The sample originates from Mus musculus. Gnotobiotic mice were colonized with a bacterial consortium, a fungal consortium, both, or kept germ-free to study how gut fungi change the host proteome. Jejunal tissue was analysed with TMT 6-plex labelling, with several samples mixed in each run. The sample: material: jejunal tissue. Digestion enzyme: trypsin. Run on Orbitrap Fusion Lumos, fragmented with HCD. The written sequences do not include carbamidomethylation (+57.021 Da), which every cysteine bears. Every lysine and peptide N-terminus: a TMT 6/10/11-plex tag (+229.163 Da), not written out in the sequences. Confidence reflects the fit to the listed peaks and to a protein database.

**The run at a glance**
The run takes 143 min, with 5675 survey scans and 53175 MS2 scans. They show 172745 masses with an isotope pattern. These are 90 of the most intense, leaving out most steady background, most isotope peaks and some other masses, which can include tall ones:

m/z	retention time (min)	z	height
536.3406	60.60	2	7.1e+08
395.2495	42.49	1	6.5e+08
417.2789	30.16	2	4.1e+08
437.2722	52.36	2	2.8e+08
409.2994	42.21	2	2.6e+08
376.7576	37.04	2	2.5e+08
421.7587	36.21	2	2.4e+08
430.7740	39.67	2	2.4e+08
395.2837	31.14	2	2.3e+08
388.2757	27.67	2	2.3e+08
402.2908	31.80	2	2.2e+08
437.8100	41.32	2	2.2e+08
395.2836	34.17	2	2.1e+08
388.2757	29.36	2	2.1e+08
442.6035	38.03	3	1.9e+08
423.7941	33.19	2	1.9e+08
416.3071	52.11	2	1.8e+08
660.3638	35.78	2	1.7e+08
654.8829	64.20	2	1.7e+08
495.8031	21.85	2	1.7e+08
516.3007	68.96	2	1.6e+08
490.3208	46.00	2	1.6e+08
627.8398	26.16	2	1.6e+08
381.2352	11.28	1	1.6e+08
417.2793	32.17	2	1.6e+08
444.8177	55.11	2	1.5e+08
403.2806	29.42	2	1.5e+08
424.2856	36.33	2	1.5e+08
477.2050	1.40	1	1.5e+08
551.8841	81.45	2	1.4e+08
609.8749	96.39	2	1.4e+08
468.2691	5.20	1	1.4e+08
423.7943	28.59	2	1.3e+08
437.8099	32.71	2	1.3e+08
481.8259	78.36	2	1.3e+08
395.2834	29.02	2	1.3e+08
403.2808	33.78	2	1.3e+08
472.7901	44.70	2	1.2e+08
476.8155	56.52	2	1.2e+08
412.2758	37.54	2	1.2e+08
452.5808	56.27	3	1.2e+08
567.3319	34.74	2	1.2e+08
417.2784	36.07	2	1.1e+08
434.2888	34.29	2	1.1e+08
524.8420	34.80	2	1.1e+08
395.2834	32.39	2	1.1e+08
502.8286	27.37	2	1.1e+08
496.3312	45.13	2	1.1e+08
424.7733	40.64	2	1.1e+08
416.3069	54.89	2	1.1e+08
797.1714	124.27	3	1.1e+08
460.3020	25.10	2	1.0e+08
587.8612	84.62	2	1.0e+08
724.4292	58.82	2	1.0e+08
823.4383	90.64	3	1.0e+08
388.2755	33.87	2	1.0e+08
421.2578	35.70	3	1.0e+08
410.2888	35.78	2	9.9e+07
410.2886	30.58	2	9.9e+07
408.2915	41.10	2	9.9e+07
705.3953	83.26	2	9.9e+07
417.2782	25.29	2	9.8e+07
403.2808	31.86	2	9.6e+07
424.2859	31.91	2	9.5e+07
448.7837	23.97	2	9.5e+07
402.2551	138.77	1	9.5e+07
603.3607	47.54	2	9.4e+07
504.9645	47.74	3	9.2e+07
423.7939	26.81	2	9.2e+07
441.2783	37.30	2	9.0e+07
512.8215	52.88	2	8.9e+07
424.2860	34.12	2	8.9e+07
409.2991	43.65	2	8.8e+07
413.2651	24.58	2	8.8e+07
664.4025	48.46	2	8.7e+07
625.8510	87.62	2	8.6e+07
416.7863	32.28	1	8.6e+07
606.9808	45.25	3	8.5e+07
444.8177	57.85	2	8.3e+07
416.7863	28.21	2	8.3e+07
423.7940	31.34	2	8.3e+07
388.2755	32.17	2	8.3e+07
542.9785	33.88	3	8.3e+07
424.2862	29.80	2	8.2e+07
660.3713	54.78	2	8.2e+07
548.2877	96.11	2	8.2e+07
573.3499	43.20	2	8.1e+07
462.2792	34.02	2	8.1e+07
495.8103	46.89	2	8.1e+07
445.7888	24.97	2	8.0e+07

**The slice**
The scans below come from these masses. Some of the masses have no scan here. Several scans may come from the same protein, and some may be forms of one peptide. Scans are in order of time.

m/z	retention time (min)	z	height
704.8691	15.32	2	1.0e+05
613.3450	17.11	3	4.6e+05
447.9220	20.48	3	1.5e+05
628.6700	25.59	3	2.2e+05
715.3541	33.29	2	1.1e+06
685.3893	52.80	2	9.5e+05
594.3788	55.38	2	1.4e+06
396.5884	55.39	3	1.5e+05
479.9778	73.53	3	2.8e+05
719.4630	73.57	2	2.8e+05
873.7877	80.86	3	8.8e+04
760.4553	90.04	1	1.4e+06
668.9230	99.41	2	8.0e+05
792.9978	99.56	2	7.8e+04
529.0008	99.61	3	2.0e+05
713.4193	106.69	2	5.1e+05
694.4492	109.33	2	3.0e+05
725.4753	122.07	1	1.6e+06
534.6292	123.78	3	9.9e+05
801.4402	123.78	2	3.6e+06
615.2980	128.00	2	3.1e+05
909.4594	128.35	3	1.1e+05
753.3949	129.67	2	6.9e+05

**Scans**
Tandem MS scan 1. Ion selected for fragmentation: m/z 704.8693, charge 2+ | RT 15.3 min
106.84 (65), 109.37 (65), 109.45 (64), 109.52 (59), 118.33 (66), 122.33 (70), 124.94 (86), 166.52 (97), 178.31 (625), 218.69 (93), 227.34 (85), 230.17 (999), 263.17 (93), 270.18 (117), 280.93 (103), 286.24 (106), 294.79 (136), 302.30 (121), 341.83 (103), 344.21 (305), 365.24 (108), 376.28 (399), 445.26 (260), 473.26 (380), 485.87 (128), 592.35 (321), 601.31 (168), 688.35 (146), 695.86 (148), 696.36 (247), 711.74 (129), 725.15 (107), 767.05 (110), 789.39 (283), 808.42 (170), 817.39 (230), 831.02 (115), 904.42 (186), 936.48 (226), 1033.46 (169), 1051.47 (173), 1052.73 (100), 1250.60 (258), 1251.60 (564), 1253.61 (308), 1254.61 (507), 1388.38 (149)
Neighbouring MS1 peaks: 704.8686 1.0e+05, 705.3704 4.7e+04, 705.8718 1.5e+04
Ions assigned:
y1 +K 376.28
y3 +SE 592.35
y5 +SE 808.42
y6 +Q 936.48
b1 +N 344.21
b2 +E 473.26
b3 +Q 601.31
b4 +S 688.35
b5 +E 817.39
b6 +S 904.42
b7 +E 1033.46
a2 445.26
a5 789.39
precursor-H2O²⁺ 695.86
precursor-NH3²⁺ 696.36
tag ion 230.17
Leading candidate: NEQSESEK
Match confidence: firm
Not ruled out: none found
Source protein: Ubiquitin carboxyl-terminal hydrolase 9X (Usp9x, P70398)

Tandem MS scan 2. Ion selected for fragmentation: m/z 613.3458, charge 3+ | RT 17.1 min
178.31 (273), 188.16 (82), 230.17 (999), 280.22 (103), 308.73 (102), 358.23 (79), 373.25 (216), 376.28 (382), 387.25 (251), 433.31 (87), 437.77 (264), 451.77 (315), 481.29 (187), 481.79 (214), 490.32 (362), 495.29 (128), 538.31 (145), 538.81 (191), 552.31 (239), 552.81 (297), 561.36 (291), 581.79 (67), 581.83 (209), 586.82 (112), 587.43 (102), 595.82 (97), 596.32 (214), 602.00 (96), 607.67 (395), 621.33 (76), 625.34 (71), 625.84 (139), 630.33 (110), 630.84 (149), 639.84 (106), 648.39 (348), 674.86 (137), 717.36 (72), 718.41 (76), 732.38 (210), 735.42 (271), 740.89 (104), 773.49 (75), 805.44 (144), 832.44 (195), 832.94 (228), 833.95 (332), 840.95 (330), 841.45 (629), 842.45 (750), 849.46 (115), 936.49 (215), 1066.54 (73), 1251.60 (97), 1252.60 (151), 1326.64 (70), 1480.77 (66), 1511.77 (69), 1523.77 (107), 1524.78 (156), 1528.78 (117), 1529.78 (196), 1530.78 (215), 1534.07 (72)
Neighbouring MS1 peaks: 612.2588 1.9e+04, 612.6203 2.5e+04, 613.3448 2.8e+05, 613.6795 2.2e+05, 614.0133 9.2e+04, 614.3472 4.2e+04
Ions assigned:
y1 +K 376.28
y2 +N 490.32
y3 +A 561.36
y4 +S 648.39
y5 +S 735.42
y6 +N 849.46
y7 +S 936.49
y10 +GEE 1251.60
b1 +K 587.43
b3 +GE 773.49
b3²⁺ 387.25
b4²⁺ +E 451.77
b5²⁺ +S 495.29
b6²⁺ +N 552.31
b7²⁺ +S 595.82
b9²⁺ +SA 674.86
b7-H2O²⁺ 586.82
b8-H2O²⁺ 630.33
precursor-NH3³⁺ 607.67
tag ion 230.17
b6²⁺ M+1 552.81
b8-H2O²⁺ M+1 630.84
Leading candidate: KGEESNSSANK
Match confidence: firm
Not ruled out: none found
Source protein: Alpha-soluble NSF attachment protein (Napa, Q9DB05) (or a close relative)

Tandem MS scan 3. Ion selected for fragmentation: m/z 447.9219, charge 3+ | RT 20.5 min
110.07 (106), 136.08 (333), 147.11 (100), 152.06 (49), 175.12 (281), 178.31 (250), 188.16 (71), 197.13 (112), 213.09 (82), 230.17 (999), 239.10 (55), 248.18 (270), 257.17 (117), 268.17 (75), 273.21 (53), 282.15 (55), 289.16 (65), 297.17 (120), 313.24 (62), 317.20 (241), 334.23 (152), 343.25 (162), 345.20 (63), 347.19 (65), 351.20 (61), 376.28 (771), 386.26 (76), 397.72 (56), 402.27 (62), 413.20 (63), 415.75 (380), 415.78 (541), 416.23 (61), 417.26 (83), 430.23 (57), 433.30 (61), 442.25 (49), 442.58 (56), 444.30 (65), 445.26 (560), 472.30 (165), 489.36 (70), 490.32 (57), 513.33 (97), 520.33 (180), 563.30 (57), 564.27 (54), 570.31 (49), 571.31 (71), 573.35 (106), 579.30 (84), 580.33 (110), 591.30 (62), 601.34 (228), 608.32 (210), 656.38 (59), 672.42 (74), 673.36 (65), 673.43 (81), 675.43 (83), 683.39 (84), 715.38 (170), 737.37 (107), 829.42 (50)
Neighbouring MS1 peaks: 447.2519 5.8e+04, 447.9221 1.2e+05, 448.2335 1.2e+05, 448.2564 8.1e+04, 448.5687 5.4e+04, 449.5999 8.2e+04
Ions assigned:
y1 +K 376.28
y2 +H 513.33
y2²⁺ 257.17
b1 +L 343.25
b2 +E 472.30
b3 +E 601.34
b4 +N 715.38
b5 +N 829.42
a2 444.30
a3 573.35
precursor-NH3³⁺ 442.25
immonium H 110.07
tag ion 230.17
precursor-NH3³⁺ M+1 442.58
Leading candidate: LEENNHK
Match confidence: firm
Not ruled out: none found
Source protein: CD166 antigen (Alcam, Q61490)

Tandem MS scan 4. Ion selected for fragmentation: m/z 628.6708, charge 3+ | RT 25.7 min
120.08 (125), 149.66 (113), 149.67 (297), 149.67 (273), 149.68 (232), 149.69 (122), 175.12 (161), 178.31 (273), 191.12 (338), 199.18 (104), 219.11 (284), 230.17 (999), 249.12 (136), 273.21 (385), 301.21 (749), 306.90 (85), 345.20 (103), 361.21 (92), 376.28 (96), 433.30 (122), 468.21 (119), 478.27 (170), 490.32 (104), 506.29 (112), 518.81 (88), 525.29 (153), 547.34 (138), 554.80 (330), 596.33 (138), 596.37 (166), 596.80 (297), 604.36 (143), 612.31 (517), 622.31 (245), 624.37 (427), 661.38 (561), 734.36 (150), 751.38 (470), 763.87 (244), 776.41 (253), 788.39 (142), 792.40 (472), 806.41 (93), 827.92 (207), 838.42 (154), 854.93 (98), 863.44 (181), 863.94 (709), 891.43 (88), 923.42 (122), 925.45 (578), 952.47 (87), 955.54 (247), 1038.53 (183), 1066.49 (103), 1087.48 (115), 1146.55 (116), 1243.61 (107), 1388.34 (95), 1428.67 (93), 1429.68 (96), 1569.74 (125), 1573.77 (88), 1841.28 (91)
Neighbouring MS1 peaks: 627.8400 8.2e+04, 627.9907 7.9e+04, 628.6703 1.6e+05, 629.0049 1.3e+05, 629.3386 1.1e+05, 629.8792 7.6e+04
Ions assigned:
y1 +K 376.28
y2 +G 433.30
y3 +G 490.32
y4 +G 547.34
y5 +G 604.36
y6 +G 661.38
y7 +D 776.41
y8 +D 891.43
y11 +PTG 1146.55
y12 +P 1243.61
y12²⁺ 622.31
y15²⁺ +PSR 792.40
b1 +A 301.21
b9²⁺ 554.80
b10²⁺ +D 612.31
b4-NH3 624.37
b5-NH3²⁺ 361.21
a1 273.21
int. PPTGD 468.21
tag ion 230.17
Leading candidate: APSRPPTGDDGGGGGK
Match confidence: firm
Not ruled out: none found
Source protein: Lipopolysaccharide-responsive and beige-like anchor protein (Lrba, Q9ESE1)

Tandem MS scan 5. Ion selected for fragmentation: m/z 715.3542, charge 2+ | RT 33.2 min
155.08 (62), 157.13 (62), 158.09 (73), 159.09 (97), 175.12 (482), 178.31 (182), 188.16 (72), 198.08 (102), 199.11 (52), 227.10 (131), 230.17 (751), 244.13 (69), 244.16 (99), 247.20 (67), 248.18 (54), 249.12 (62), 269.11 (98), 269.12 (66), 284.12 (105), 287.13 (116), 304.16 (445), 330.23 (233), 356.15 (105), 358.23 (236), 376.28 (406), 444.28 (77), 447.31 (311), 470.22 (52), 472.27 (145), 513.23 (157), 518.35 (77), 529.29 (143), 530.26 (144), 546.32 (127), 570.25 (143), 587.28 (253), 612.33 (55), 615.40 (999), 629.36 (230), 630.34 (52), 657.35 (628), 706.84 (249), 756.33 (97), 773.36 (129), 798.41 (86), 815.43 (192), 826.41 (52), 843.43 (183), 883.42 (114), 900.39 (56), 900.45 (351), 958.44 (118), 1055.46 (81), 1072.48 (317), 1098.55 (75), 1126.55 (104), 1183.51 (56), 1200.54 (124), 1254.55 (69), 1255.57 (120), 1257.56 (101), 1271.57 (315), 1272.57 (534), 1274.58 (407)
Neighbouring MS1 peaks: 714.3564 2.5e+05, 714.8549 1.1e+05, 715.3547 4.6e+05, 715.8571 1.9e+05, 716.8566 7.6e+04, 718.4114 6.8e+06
Ions assigned:
y1 +R 175.12
y2 +E 304.16
y4 +PE 530.26
y5 +G 587.28
y6 +W 773.36
y8 +GQ 958.44
y9 +N 1072.48
b1 +Q 358.23
b2 +N 472.27
b3 +G 529.29
b4 +Q 657.35
b5 +W 843.43
b6 +G 900.45
b8 +PE 1126.55
y1-NH3 158.09
y2-NH3 287.13
y4-NH3 513.23
y5-NH3 570.25
y6-NH3 756.33
y9-NH3 1055.46
b5-NH3 826.41
b6-NH3 883.42
a1 330.23
a2 444.28
a4 629.36
a5 815.43
a8 1098.55
precursor-NH3²⁺ 706.84
int. GP 155.08
int. PE-CO 199.11
int. PE 227.10
int. GPE 284.12
int. PEE 356.15
immonium W 159.09
tag ion 230.17
Leading candidate: QNGQWGPEER
Match confidence: firm
Not ruled out: none found
Source protein: Galectin-9 (Lgals9, O08573)

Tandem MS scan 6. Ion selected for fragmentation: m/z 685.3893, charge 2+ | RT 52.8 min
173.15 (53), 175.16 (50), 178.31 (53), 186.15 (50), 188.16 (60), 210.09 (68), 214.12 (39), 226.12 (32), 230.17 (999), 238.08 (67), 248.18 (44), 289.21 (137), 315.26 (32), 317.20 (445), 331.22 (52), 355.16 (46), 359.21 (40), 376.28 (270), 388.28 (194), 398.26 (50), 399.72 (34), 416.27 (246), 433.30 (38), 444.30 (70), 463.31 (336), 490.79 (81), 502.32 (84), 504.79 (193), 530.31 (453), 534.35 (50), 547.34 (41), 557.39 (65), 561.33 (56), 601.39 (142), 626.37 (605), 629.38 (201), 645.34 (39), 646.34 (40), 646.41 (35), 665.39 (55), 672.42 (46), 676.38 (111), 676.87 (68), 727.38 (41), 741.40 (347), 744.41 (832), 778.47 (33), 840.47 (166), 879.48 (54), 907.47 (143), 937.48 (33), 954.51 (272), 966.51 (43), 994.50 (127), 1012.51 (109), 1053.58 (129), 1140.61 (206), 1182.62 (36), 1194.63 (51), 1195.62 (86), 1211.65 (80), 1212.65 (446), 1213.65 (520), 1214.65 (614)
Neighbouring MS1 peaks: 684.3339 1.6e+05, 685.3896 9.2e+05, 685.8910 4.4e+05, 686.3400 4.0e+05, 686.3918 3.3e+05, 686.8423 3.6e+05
Ions assigned:
y1 +K 376.28
y2 +S 463.31
y3 +Y 626.37
y4 +D 741.40
y5 +V 840.47
y6 +N 954.51
y7 +V 1053.58
b1 +S 317.20
b2 +V 416.27
b3 +N 530.31
b4 +V 629.38
b5 +D 744.41
b6 +Y 907.47
b7 +S 994.50
y6-NH3 937.48
b2-H2O 398.26
b5-NH3 727.38
a1 289.21
a2 388.28
a3 502.32
a4 601.39
a6 879.48
a7 966.51
precursor-H2O²⁺ 676.38
precursor-NH3²⁺ 676.87
int. VN 214.12
tag ion 230.17
Leading candidate: SVNVDYSK
Match confidence: firm
Not ruled out: none found
Source protein: Cytochrome c oxidase subunit NDUFA4 (Ndufa4, Q62425)

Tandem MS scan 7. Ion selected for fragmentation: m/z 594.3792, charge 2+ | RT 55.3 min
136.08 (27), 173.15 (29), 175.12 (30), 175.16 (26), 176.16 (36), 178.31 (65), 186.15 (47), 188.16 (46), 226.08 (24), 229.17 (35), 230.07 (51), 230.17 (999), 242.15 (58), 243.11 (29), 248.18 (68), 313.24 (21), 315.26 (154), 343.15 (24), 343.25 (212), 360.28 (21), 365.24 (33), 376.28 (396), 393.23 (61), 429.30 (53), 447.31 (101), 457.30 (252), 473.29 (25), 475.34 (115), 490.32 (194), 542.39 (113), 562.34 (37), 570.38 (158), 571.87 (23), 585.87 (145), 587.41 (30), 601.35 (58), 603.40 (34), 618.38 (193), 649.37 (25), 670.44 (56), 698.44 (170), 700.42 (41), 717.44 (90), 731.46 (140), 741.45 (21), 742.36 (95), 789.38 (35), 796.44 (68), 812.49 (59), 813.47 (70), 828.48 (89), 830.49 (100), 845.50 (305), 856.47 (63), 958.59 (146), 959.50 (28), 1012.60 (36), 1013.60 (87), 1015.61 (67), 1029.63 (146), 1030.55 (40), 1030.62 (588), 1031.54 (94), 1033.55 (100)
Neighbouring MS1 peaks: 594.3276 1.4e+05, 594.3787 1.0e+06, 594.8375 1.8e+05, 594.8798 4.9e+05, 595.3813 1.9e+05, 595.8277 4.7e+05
Ions assigned:
y1 +K 376.28
y3 +GG 490.32
y4 +Q 618.38
y5 +L 731.46
y6 +N 845.50
b1 +L 343.25
b2 +N 457.30
b3 +L 570.38
b4 +Q 698.44
b6 +GG 812.49
y3-NH3 473.29
y4-NH3 601.35
y6-NH3 828.48
a1 315.26
a2 429.30
a3 542.39
a4 670.44
precursor-NH3²⁺ 585.87
int. LQ 242.15
int. QGG 243.11
tag ion 230.17
Leading candidate: LNLQGGK
Match confidence: good
Not ruled out: none found
Source protein: Lipopolysaccharide-responsive and beige-like anchor protein (Lrba, Q9ESE1)

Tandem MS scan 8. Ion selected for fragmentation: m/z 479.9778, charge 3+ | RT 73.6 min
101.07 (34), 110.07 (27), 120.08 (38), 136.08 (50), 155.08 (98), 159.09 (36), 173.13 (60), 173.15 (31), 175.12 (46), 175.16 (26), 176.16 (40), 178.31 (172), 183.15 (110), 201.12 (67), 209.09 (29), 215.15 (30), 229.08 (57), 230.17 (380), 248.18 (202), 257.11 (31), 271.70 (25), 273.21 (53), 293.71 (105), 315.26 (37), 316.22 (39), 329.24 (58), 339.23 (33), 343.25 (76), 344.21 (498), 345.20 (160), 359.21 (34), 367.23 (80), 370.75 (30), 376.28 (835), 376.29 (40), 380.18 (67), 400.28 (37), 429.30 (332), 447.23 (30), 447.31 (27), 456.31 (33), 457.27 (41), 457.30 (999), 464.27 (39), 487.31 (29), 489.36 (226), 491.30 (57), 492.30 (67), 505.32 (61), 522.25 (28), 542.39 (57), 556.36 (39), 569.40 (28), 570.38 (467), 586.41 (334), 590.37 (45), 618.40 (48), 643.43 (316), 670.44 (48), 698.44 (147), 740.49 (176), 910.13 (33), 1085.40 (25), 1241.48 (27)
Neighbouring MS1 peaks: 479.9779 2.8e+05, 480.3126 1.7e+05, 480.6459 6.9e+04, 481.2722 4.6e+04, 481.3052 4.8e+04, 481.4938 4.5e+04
Ions assigned:
y1 +K 376.28
y2 +I 489.36
y3 +P 586.41
y3²⁺ 293.71
y4 +G 643.43
y5 +P 740.49
y5²⁺ 370.75
b1 +N 344.21
b2 +I 457.30
b3 +I 570.38
b4 +Q 698.44
a1 316.22
a2 429.30
a3 542.39
a4 670.44
int. PG 155.08
immonium Q 101.07
tag ion 230.17
Leading candidate: NIIQPGPIK
Match confidence: firm
Not ruled out: none found
Source protein: 2,4-dienoyl-CoA reductase [(3E)-enoyl-CoA-producing], mitochondrial (Decr1, Q9CQ62)

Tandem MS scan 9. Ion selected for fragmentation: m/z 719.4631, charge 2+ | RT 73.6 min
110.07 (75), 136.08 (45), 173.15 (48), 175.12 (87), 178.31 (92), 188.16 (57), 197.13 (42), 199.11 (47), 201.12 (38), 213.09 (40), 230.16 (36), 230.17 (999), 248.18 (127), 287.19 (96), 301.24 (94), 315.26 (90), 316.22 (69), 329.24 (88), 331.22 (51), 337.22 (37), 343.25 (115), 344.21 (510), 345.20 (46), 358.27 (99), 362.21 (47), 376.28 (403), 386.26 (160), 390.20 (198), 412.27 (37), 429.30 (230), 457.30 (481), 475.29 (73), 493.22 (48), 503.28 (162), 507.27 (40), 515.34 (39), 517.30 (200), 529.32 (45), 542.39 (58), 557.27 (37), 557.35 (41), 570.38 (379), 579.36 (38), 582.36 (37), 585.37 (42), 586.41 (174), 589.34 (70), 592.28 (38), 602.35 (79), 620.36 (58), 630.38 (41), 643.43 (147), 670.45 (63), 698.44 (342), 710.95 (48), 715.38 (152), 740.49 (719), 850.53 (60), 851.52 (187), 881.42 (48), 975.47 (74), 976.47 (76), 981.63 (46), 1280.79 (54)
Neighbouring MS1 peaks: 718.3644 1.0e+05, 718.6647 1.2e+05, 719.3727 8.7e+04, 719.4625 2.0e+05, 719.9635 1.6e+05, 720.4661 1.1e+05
Same neutral mass as scan 8, at another charge and at about the same time. Shared peaks include that scan's b1, b2, b3, b4, y1, y3, y4 and y5.
Ions assigned:
y1 +K 376.28
y3 +PI 586.41
y4 +G 643.43
y5 +P 740.49
y7 +IQ 981.63
b1 +N 344.21
b2 +I 457.30
b3 +I 570.38
b4 +Q 698.44
y1-H2O 358.27
y6-NH3 851.52
a1 316.22
a2 429.30
a3 542.39
a4 670.45
precursor-NH3²⁺ 710.95
tag ion 230.17
Leading candidate: NIIQPGPIK
Match confidence: firm
Not ruled out: none found
Source protein: 2,4-dienoyl-CoA reductase [(3E)-enoyl-CoA-producing], mitochondrial (Decr1, Q9CQ62)

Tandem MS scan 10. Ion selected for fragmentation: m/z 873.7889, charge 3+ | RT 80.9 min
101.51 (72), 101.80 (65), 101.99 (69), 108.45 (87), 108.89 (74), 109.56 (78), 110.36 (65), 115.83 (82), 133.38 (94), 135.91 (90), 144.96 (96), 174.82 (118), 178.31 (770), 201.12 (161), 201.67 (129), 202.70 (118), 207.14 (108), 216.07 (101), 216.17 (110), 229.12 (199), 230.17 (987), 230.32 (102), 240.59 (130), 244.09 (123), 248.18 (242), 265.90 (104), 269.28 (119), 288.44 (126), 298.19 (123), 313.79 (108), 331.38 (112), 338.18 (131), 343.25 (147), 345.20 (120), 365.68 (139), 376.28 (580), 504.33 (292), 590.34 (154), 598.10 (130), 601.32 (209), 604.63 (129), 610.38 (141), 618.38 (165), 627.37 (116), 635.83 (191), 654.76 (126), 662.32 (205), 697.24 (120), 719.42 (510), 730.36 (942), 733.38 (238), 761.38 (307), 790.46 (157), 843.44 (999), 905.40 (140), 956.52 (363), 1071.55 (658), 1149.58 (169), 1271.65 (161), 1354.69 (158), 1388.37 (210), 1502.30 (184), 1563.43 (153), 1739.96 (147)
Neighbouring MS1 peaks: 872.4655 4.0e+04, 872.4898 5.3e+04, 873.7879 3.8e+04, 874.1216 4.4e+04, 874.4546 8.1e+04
Ions assigned:
y1 +K 376.28
y3 +GA 504.33
y4 +N 618.38
y5 +T 719.42
y6 +A 790.46
y9 +EET 1149.58
b3 +ENQ 601.32
b4 +E 730.36
b5 +L 843.44
b6 +L 956.52
b7 +D 1071.55
tag ion 230.17
Leading candidate: ENQELLDQATVEETATNGAK
Match confidence: firm
Not ruled out: none found
Source protein: Lipopolysaccharide-responsive and beige-like anchor protein (Lrba, Q9ESE1)

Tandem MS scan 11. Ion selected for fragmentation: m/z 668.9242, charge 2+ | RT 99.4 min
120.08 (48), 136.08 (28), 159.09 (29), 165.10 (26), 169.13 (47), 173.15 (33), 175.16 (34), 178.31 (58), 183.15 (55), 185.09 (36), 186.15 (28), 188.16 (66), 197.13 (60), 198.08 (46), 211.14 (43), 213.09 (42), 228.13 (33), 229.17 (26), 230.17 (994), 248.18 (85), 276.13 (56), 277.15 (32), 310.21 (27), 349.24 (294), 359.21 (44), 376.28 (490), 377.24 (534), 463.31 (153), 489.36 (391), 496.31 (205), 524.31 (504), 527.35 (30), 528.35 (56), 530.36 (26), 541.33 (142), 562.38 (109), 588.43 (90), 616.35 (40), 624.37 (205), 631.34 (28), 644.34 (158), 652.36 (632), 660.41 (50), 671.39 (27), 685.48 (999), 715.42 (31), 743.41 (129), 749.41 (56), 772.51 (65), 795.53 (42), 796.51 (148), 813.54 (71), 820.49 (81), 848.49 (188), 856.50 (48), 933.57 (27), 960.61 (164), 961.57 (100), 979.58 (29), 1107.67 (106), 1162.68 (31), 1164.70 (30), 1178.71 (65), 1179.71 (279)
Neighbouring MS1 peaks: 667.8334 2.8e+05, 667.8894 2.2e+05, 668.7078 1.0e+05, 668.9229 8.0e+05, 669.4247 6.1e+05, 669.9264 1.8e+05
Ions assigned:
y1 +K 376.28
y2 +L 489.36
y3 +V 588.43
y4 +P 685.48
y5 +Q 813.54
y6 +F 960.61
b1 +F 377.24
b2 +F 524.31
b3 +Q 652.36
b4 +P 749.41
b5 +V 848.49
b6 +L 961.57
y5-NH3 796.51
a1 349.24
a2 496.31
a3 624.37
a5 820.49
a6 933.57
precursor-NH3²⁺ 660.41
int. PV-CO 169.13
int. PV 197.13
int. FQ 276.13
int. PVL 310.21
immonium F 120.08
tag ion 230.17
Leading candidate: FFQPVLK
Match confidence: firm
Not ruled out: none found
Source protein: 2,4-dienoyl-CoA reductase [(3E)-enoyl-CoA-producing], mitochondrial (Decr1, Q9CQ62)

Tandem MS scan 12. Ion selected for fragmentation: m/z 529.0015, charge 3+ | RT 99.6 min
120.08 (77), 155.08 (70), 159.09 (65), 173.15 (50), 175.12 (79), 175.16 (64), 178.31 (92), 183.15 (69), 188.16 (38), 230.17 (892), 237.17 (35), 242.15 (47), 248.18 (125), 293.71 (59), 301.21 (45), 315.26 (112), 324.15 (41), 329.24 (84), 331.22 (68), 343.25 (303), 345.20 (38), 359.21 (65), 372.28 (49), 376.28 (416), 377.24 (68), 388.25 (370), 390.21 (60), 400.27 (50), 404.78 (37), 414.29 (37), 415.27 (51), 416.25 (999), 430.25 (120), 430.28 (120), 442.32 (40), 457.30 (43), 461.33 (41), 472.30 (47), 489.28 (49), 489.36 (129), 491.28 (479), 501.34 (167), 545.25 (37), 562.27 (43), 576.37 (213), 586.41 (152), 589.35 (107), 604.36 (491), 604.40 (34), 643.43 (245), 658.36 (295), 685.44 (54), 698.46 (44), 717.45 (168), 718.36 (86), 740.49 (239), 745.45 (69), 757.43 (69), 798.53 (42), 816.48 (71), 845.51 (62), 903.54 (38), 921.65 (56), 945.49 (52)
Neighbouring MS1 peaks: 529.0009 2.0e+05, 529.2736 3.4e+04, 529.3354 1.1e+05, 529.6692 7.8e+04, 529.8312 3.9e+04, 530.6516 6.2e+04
Relative to scan 9, this peptide measures about 147.07 Da heavier. Shared peaks include that scan's y1, y3, y4 and y5. Moved by the same mass: that scan's b1 to 491.28 (b2 here), b2 to 604.36 (b3 here), b3 to 717.45 (b4 here), b4 to 845.51 (b5 here).
Ions assigned:
y1 +K 376.28
y2 +I 489.36
y3 +P 586.41
y3²⁺ 293.71
y4 +G 643.43
y5 +P 740.49
b1 +F 377.24
b2 +N 491.28
b3 +I 604.36
b4 +I 717.45
b5 +Q 845.51
a3 576.37
immonium F 120.08
tag ion 230.17
Leading candidate: FNIIQPGPIK
Match confidence: firm
Not ruled out: none found
Source protein: 2,4-dienoyl-CoA reductase [(3E)-enoyl-CoA-producing], mitochondrial (Decr1, Q9CQ62)

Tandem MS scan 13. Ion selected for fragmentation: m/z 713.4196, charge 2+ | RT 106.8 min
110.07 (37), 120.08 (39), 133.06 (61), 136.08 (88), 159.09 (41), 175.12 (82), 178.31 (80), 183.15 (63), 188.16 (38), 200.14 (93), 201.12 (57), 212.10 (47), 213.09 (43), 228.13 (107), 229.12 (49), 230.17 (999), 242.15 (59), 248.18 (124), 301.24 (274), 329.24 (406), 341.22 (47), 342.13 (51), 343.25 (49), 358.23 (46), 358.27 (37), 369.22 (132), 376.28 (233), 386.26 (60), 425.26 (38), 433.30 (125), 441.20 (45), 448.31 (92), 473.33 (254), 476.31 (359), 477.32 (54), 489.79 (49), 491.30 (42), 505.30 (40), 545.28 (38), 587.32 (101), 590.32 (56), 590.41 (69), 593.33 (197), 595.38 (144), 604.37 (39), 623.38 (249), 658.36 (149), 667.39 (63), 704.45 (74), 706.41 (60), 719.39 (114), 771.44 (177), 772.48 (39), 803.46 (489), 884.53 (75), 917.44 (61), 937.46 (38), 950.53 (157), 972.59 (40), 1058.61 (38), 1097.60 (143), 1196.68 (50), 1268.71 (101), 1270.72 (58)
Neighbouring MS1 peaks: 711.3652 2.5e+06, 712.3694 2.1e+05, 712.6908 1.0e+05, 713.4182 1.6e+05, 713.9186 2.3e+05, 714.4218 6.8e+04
Ions assigned:
y1 +K 376.28
y2 +G 433.30
y3 +C 593.33
y4 +L 706.41
y5 +P 803.46
y6 +F 950.53
y7 +F 1097.60
b1 +V 329.24
b2 +F 476.31
b3 +F 623.38
y1-H2O 358.27
a1 301.24
a2 448.31
a3 595.38
immonium F 120.08
tag ion 230.17
Leading candidate: VFFPLCGK
Match confidence: firm
Not ruled out: none found
Source protein: Thiopurine S-methyltransferase (Tpmt, O55060)

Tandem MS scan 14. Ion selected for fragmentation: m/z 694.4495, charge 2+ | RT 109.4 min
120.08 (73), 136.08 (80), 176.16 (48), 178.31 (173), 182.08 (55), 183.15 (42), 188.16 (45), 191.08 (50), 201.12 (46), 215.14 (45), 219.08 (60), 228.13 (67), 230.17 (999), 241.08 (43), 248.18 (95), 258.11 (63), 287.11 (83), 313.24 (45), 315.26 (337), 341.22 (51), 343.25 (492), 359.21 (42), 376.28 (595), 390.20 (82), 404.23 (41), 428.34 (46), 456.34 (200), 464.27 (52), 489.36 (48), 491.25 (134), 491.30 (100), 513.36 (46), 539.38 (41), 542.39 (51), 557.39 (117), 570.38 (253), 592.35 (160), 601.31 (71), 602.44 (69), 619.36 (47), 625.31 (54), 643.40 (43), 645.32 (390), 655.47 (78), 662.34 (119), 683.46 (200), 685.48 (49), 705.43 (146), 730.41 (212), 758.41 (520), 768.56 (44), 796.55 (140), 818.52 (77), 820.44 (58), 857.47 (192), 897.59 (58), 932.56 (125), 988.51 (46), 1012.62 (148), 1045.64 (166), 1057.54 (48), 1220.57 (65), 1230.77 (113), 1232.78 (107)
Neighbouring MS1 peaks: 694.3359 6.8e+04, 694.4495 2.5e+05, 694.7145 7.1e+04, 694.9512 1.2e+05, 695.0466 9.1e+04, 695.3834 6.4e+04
Ions assigned:
y1 +K 376.28
y2 +D 491.30
y3 +T 592.35
y4 +L 705.43
y5 +L 818.52
y6 +N 932.56
y7 +I 1045.64
b1 +I 343.25
b2 +I 456.34
b3 +N 570.38
b4 +L 683.46
b5 +L 796.55
b6 +T 897.59
b7 +D 1012.62
a1 315.26
a2 428.34
a3 542.39
a4 655.47
a5 768.56
int. INL 341.22
tag ion 230.17
Leading candidate: IINLLTDK
Match confidence: firm
Not ruled out: none found
Source protein: Lipopolysaccharide-responsive and beige-like anchor protein (Lrba, Q9ESE1)

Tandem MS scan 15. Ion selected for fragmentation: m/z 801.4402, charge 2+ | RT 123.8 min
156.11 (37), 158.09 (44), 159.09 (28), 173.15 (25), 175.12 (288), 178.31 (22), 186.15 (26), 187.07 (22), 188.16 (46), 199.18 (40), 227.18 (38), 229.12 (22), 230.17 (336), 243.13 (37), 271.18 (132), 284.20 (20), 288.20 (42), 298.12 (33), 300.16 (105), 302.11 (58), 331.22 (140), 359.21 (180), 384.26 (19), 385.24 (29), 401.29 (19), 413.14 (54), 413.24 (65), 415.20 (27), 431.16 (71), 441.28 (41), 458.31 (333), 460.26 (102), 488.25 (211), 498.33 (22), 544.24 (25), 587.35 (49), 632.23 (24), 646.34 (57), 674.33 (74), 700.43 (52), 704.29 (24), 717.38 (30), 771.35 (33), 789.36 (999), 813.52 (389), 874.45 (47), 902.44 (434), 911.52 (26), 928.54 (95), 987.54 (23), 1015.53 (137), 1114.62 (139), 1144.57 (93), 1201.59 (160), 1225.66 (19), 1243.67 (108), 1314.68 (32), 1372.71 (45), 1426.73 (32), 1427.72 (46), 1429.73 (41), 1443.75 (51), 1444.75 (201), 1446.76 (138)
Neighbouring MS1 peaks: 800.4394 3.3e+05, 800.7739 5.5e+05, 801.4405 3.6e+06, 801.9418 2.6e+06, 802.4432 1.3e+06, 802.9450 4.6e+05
Ions assigned:
y1 +R 175.12
y2 +I 288.20
y3 +L 401.29
y4 +G 458.31
y5 +E 587.35
y6 +I 700.43
y7 +I 813.52
y8 +D 928.54
y9 +W 1114.62
y10 +E 1243.67
b1 +E 359.21
b2 +E 488.25
b3 +W 674.33
b4 +D 789.36
b5 +I 902.44
b6 +I 1015.53
b7 +E 1144.57
b8 +G 1201.59
b9 +L 1314.68
y1-NH3 158.09
y2-NH3 271.18
y3-NH3 384.26
y4-NH3 441.28
y8-NH3 911.52
y10-H2O 1225.66
b4-H2O 771.35
a1 331.22
a2 460.26
a3 646.34
a5 874.45
a6 987.54
int. EG 187.07
int. II-CO 199.18
int. II 227.18
int. DI 229.12
int. IE 243.13
int. GLI 284.20
int. IEG 300.16
int. WD 302.11
int. EWD-H2O 413.14
int. IIEG 413.24
int. WDI 415.20
int. EWD 431.16
int. EWDI 544.24
immonium W 159.09
tag ion 230.17
Leading candidate: EEWDIIEGLIR
Match confidence: firm
Not ruled out: none found
Source protein: 2,4-dienoyl-CoA reductase [(3E)-enoyl-CoA-producing], mitochondrial (Decr1, Q9CQ62)

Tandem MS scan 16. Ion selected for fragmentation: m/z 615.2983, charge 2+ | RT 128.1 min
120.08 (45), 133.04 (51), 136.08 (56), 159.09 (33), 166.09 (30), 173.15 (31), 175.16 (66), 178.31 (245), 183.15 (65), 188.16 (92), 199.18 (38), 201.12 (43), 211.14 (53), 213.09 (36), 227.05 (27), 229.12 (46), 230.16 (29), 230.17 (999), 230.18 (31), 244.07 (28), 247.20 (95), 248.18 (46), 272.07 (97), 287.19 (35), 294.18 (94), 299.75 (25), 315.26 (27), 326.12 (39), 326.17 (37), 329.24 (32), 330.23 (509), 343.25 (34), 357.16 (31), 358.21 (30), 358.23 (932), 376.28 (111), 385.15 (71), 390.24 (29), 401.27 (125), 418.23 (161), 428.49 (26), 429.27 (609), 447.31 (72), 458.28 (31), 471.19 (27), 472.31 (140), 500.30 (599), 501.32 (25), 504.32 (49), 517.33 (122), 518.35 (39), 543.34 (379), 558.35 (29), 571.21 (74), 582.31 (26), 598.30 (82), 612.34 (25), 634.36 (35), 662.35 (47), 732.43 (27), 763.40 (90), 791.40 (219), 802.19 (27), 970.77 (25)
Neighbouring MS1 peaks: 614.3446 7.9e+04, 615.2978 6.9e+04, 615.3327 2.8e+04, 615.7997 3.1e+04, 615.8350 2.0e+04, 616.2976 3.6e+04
Ions assigned:
y1 +F 166.09
y2 +C 326.12
b1 +G 287.19
b2 +M 418.23
b4 +PF 662.35
b5 +E 791.40
a2 390.24
a4 634.36
a5 763.40
immonium F 120.08
immonium C(cam) 133.04
tag ion 230.17
Leading candidate: GMPFELCF
Match confidence: fair
Not ruled out: none found
Source protein: Galectin-9 (Lgals9, O08573), if the peptide is right

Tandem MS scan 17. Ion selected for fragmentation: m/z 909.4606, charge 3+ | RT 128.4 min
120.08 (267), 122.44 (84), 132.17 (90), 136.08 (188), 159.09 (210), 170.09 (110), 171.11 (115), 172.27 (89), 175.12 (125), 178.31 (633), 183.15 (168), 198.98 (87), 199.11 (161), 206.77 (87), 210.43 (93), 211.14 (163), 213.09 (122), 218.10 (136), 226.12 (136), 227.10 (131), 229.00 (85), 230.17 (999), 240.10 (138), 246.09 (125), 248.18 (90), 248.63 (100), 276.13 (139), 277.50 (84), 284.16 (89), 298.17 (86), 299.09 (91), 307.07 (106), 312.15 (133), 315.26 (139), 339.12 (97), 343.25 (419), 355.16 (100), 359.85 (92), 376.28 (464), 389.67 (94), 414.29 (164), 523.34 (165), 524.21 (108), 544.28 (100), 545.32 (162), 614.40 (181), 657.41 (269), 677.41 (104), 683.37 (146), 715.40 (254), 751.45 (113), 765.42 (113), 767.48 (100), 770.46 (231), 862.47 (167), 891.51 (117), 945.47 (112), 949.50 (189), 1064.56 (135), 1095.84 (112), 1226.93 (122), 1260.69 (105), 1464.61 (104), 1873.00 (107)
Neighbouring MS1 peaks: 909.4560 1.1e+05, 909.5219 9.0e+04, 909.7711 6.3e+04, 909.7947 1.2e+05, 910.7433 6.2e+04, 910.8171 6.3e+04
Ions assigned:
y1 +K 376.28
y2 +F 523.34
y3 +C 683.37
y5 +FD 945.47
b1 +L 343.25
b2 +A 414.29
b4 +WD 715.40
b5 +F 862.47
b6 +S 949.50
a1 315.26
int. PEQ 355.16
immonium F 120.08
immonium W 159.09
tag ion 230.17
Leading candidate: LAWDFSPEQLDHLFDCFK
Match confidence: firm
Not ruled out: none found
Source protein: Ubiquitin carboxyl-terminal hydrolase 9X (Usp9x, P70398)

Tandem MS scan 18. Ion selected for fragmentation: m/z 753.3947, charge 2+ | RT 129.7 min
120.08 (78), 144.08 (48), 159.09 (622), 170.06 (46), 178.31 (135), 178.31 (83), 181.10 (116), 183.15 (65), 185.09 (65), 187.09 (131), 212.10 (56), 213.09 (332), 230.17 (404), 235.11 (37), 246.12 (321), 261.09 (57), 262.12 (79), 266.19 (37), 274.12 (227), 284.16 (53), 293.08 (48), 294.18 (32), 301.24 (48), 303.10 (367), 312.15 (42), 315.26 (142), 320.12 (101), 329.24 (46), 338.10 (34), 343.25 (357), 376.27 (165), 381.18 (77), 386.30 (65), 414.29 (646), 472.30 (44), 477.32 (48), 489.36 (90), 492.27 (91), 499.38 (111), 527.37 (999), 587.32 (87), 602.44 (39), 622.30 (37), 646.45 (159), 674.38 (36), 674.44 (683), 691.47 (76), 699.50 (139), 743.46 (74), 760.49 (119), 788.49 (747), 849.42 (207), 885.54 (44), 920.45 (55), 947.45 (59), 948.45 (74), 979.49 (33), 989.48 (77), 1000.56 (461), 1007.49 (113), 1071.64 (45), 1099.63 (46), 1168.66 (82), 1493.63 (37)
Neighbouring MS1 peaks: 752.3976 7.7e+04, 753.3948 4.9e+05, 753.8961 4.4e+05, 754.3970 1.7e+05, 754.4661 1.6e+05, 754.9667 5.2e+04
Ions assigned:
y2 +WD 320.12
b1 +L 343.25
b2 +A 414.29
b3 +L 527.37
b4 +F 674.44
b5 +N 788.49
b6 +P 885.54
b7 +D 1000.56
b8 +V 1099.63
b9-H2O 1168.66
a1 315.26
a2 386.30
a3 499.38
a4 646.45
a5 760.49
a8 1071.64
int. PD-CO 185.09
int. NP 212.10
int. PD 213.09
int. SW-CO 246.12
int. FN 262.12
int. SW 274.12
int. PDV 312.15
immonium F 120.08
immonium W 159.09
tag ion 230.17
Leading candidate: LALFNPDVSWD
Match confidence: firm
Not ruled out: none found
Source protein: Cytochrome c oxidase subunit NDUFA4 (Ndufa4, Q62425)

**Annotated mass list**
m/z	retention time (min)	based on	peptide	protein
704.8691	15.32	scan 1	NEQSESEK	Usp9x
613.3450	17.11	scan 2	KGEESNSSANK	Napa (or a close relative)
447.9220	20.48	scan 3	LEENNHK	Alcam
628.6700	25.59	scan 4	APSRPPTGDDGGGGGK	Lrba
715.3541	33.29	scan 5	QNGQWGPEER	Lgals9
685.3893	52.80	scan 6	SVNVDYSK	Ndufa4
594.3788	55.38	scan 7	LNLQGGK	Lrba
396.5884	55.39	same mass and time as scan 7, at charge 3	LNLQGGK	Lrba
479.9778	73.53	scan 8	NIIQPGPIK	Decr1
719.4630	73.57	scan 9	NIIQPGPIK	Decr1
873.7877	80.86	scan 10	ENQELLDQATVEETATNGAK	Lrba
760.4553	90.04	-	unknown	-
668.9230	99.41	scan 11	FFQPVLK	Decr1
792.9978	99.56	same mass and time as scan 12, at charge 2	FNIIQPGPIK	Decr1
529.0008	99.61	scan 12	FNIIQPGPIK	Decr1
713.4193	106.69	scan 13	VFFPLCGK	Tpmt
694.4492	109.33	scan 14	IINLLTDK	Lrba
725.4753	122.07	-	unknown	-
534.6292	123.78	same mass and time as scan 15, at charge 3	EEWDIIEGLIR	Decr1
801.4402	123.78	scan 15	EEWDIIEGLIR	Decr1
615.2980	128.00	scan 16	GMPFELCF (uncertain)	Lgals9, if the peptide is right
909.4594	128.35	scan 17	LAWDFSPEQLDHLFDCFK	Usp9x
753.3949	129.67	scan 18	LALFNPDVSWD	Ndufa4

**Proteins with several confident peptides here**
- Scans 1 and 17: 2 peptides of Ubiquitin carboxyl-terminal hydrolase 9X (Usp9x, P70398). These scans cover residues 456-473 and 1850-1857 of its 2559 residues.
- Scans 4, 7, 10 and 14: 4 peptides of Lipopolysaccharide-responsive and beige-like anchor protein (Lrba, Q9ESE1). These scans cover residues 8-23, 1024-1043, 1961-1968 and 2319-2325 of its 2856 residues.
- Scans 6 and 18: 2 peptides of Cytochrome c oxidase subunit NDUFA4 (Ndufa4, Q62425). These scans cover residues 36-46 and 67-74 of its 82 residues.
- Scans 8, 9, 11, 12 and 15: 4 peptides of 2,4-dienoyl-CoA reductase [(3E)-enoyl-CoA-producing], mitochondrial (Decr1, Q9CQ62). These scans cover residues 43-49, 235-244 and 320-330 of its 335 residues.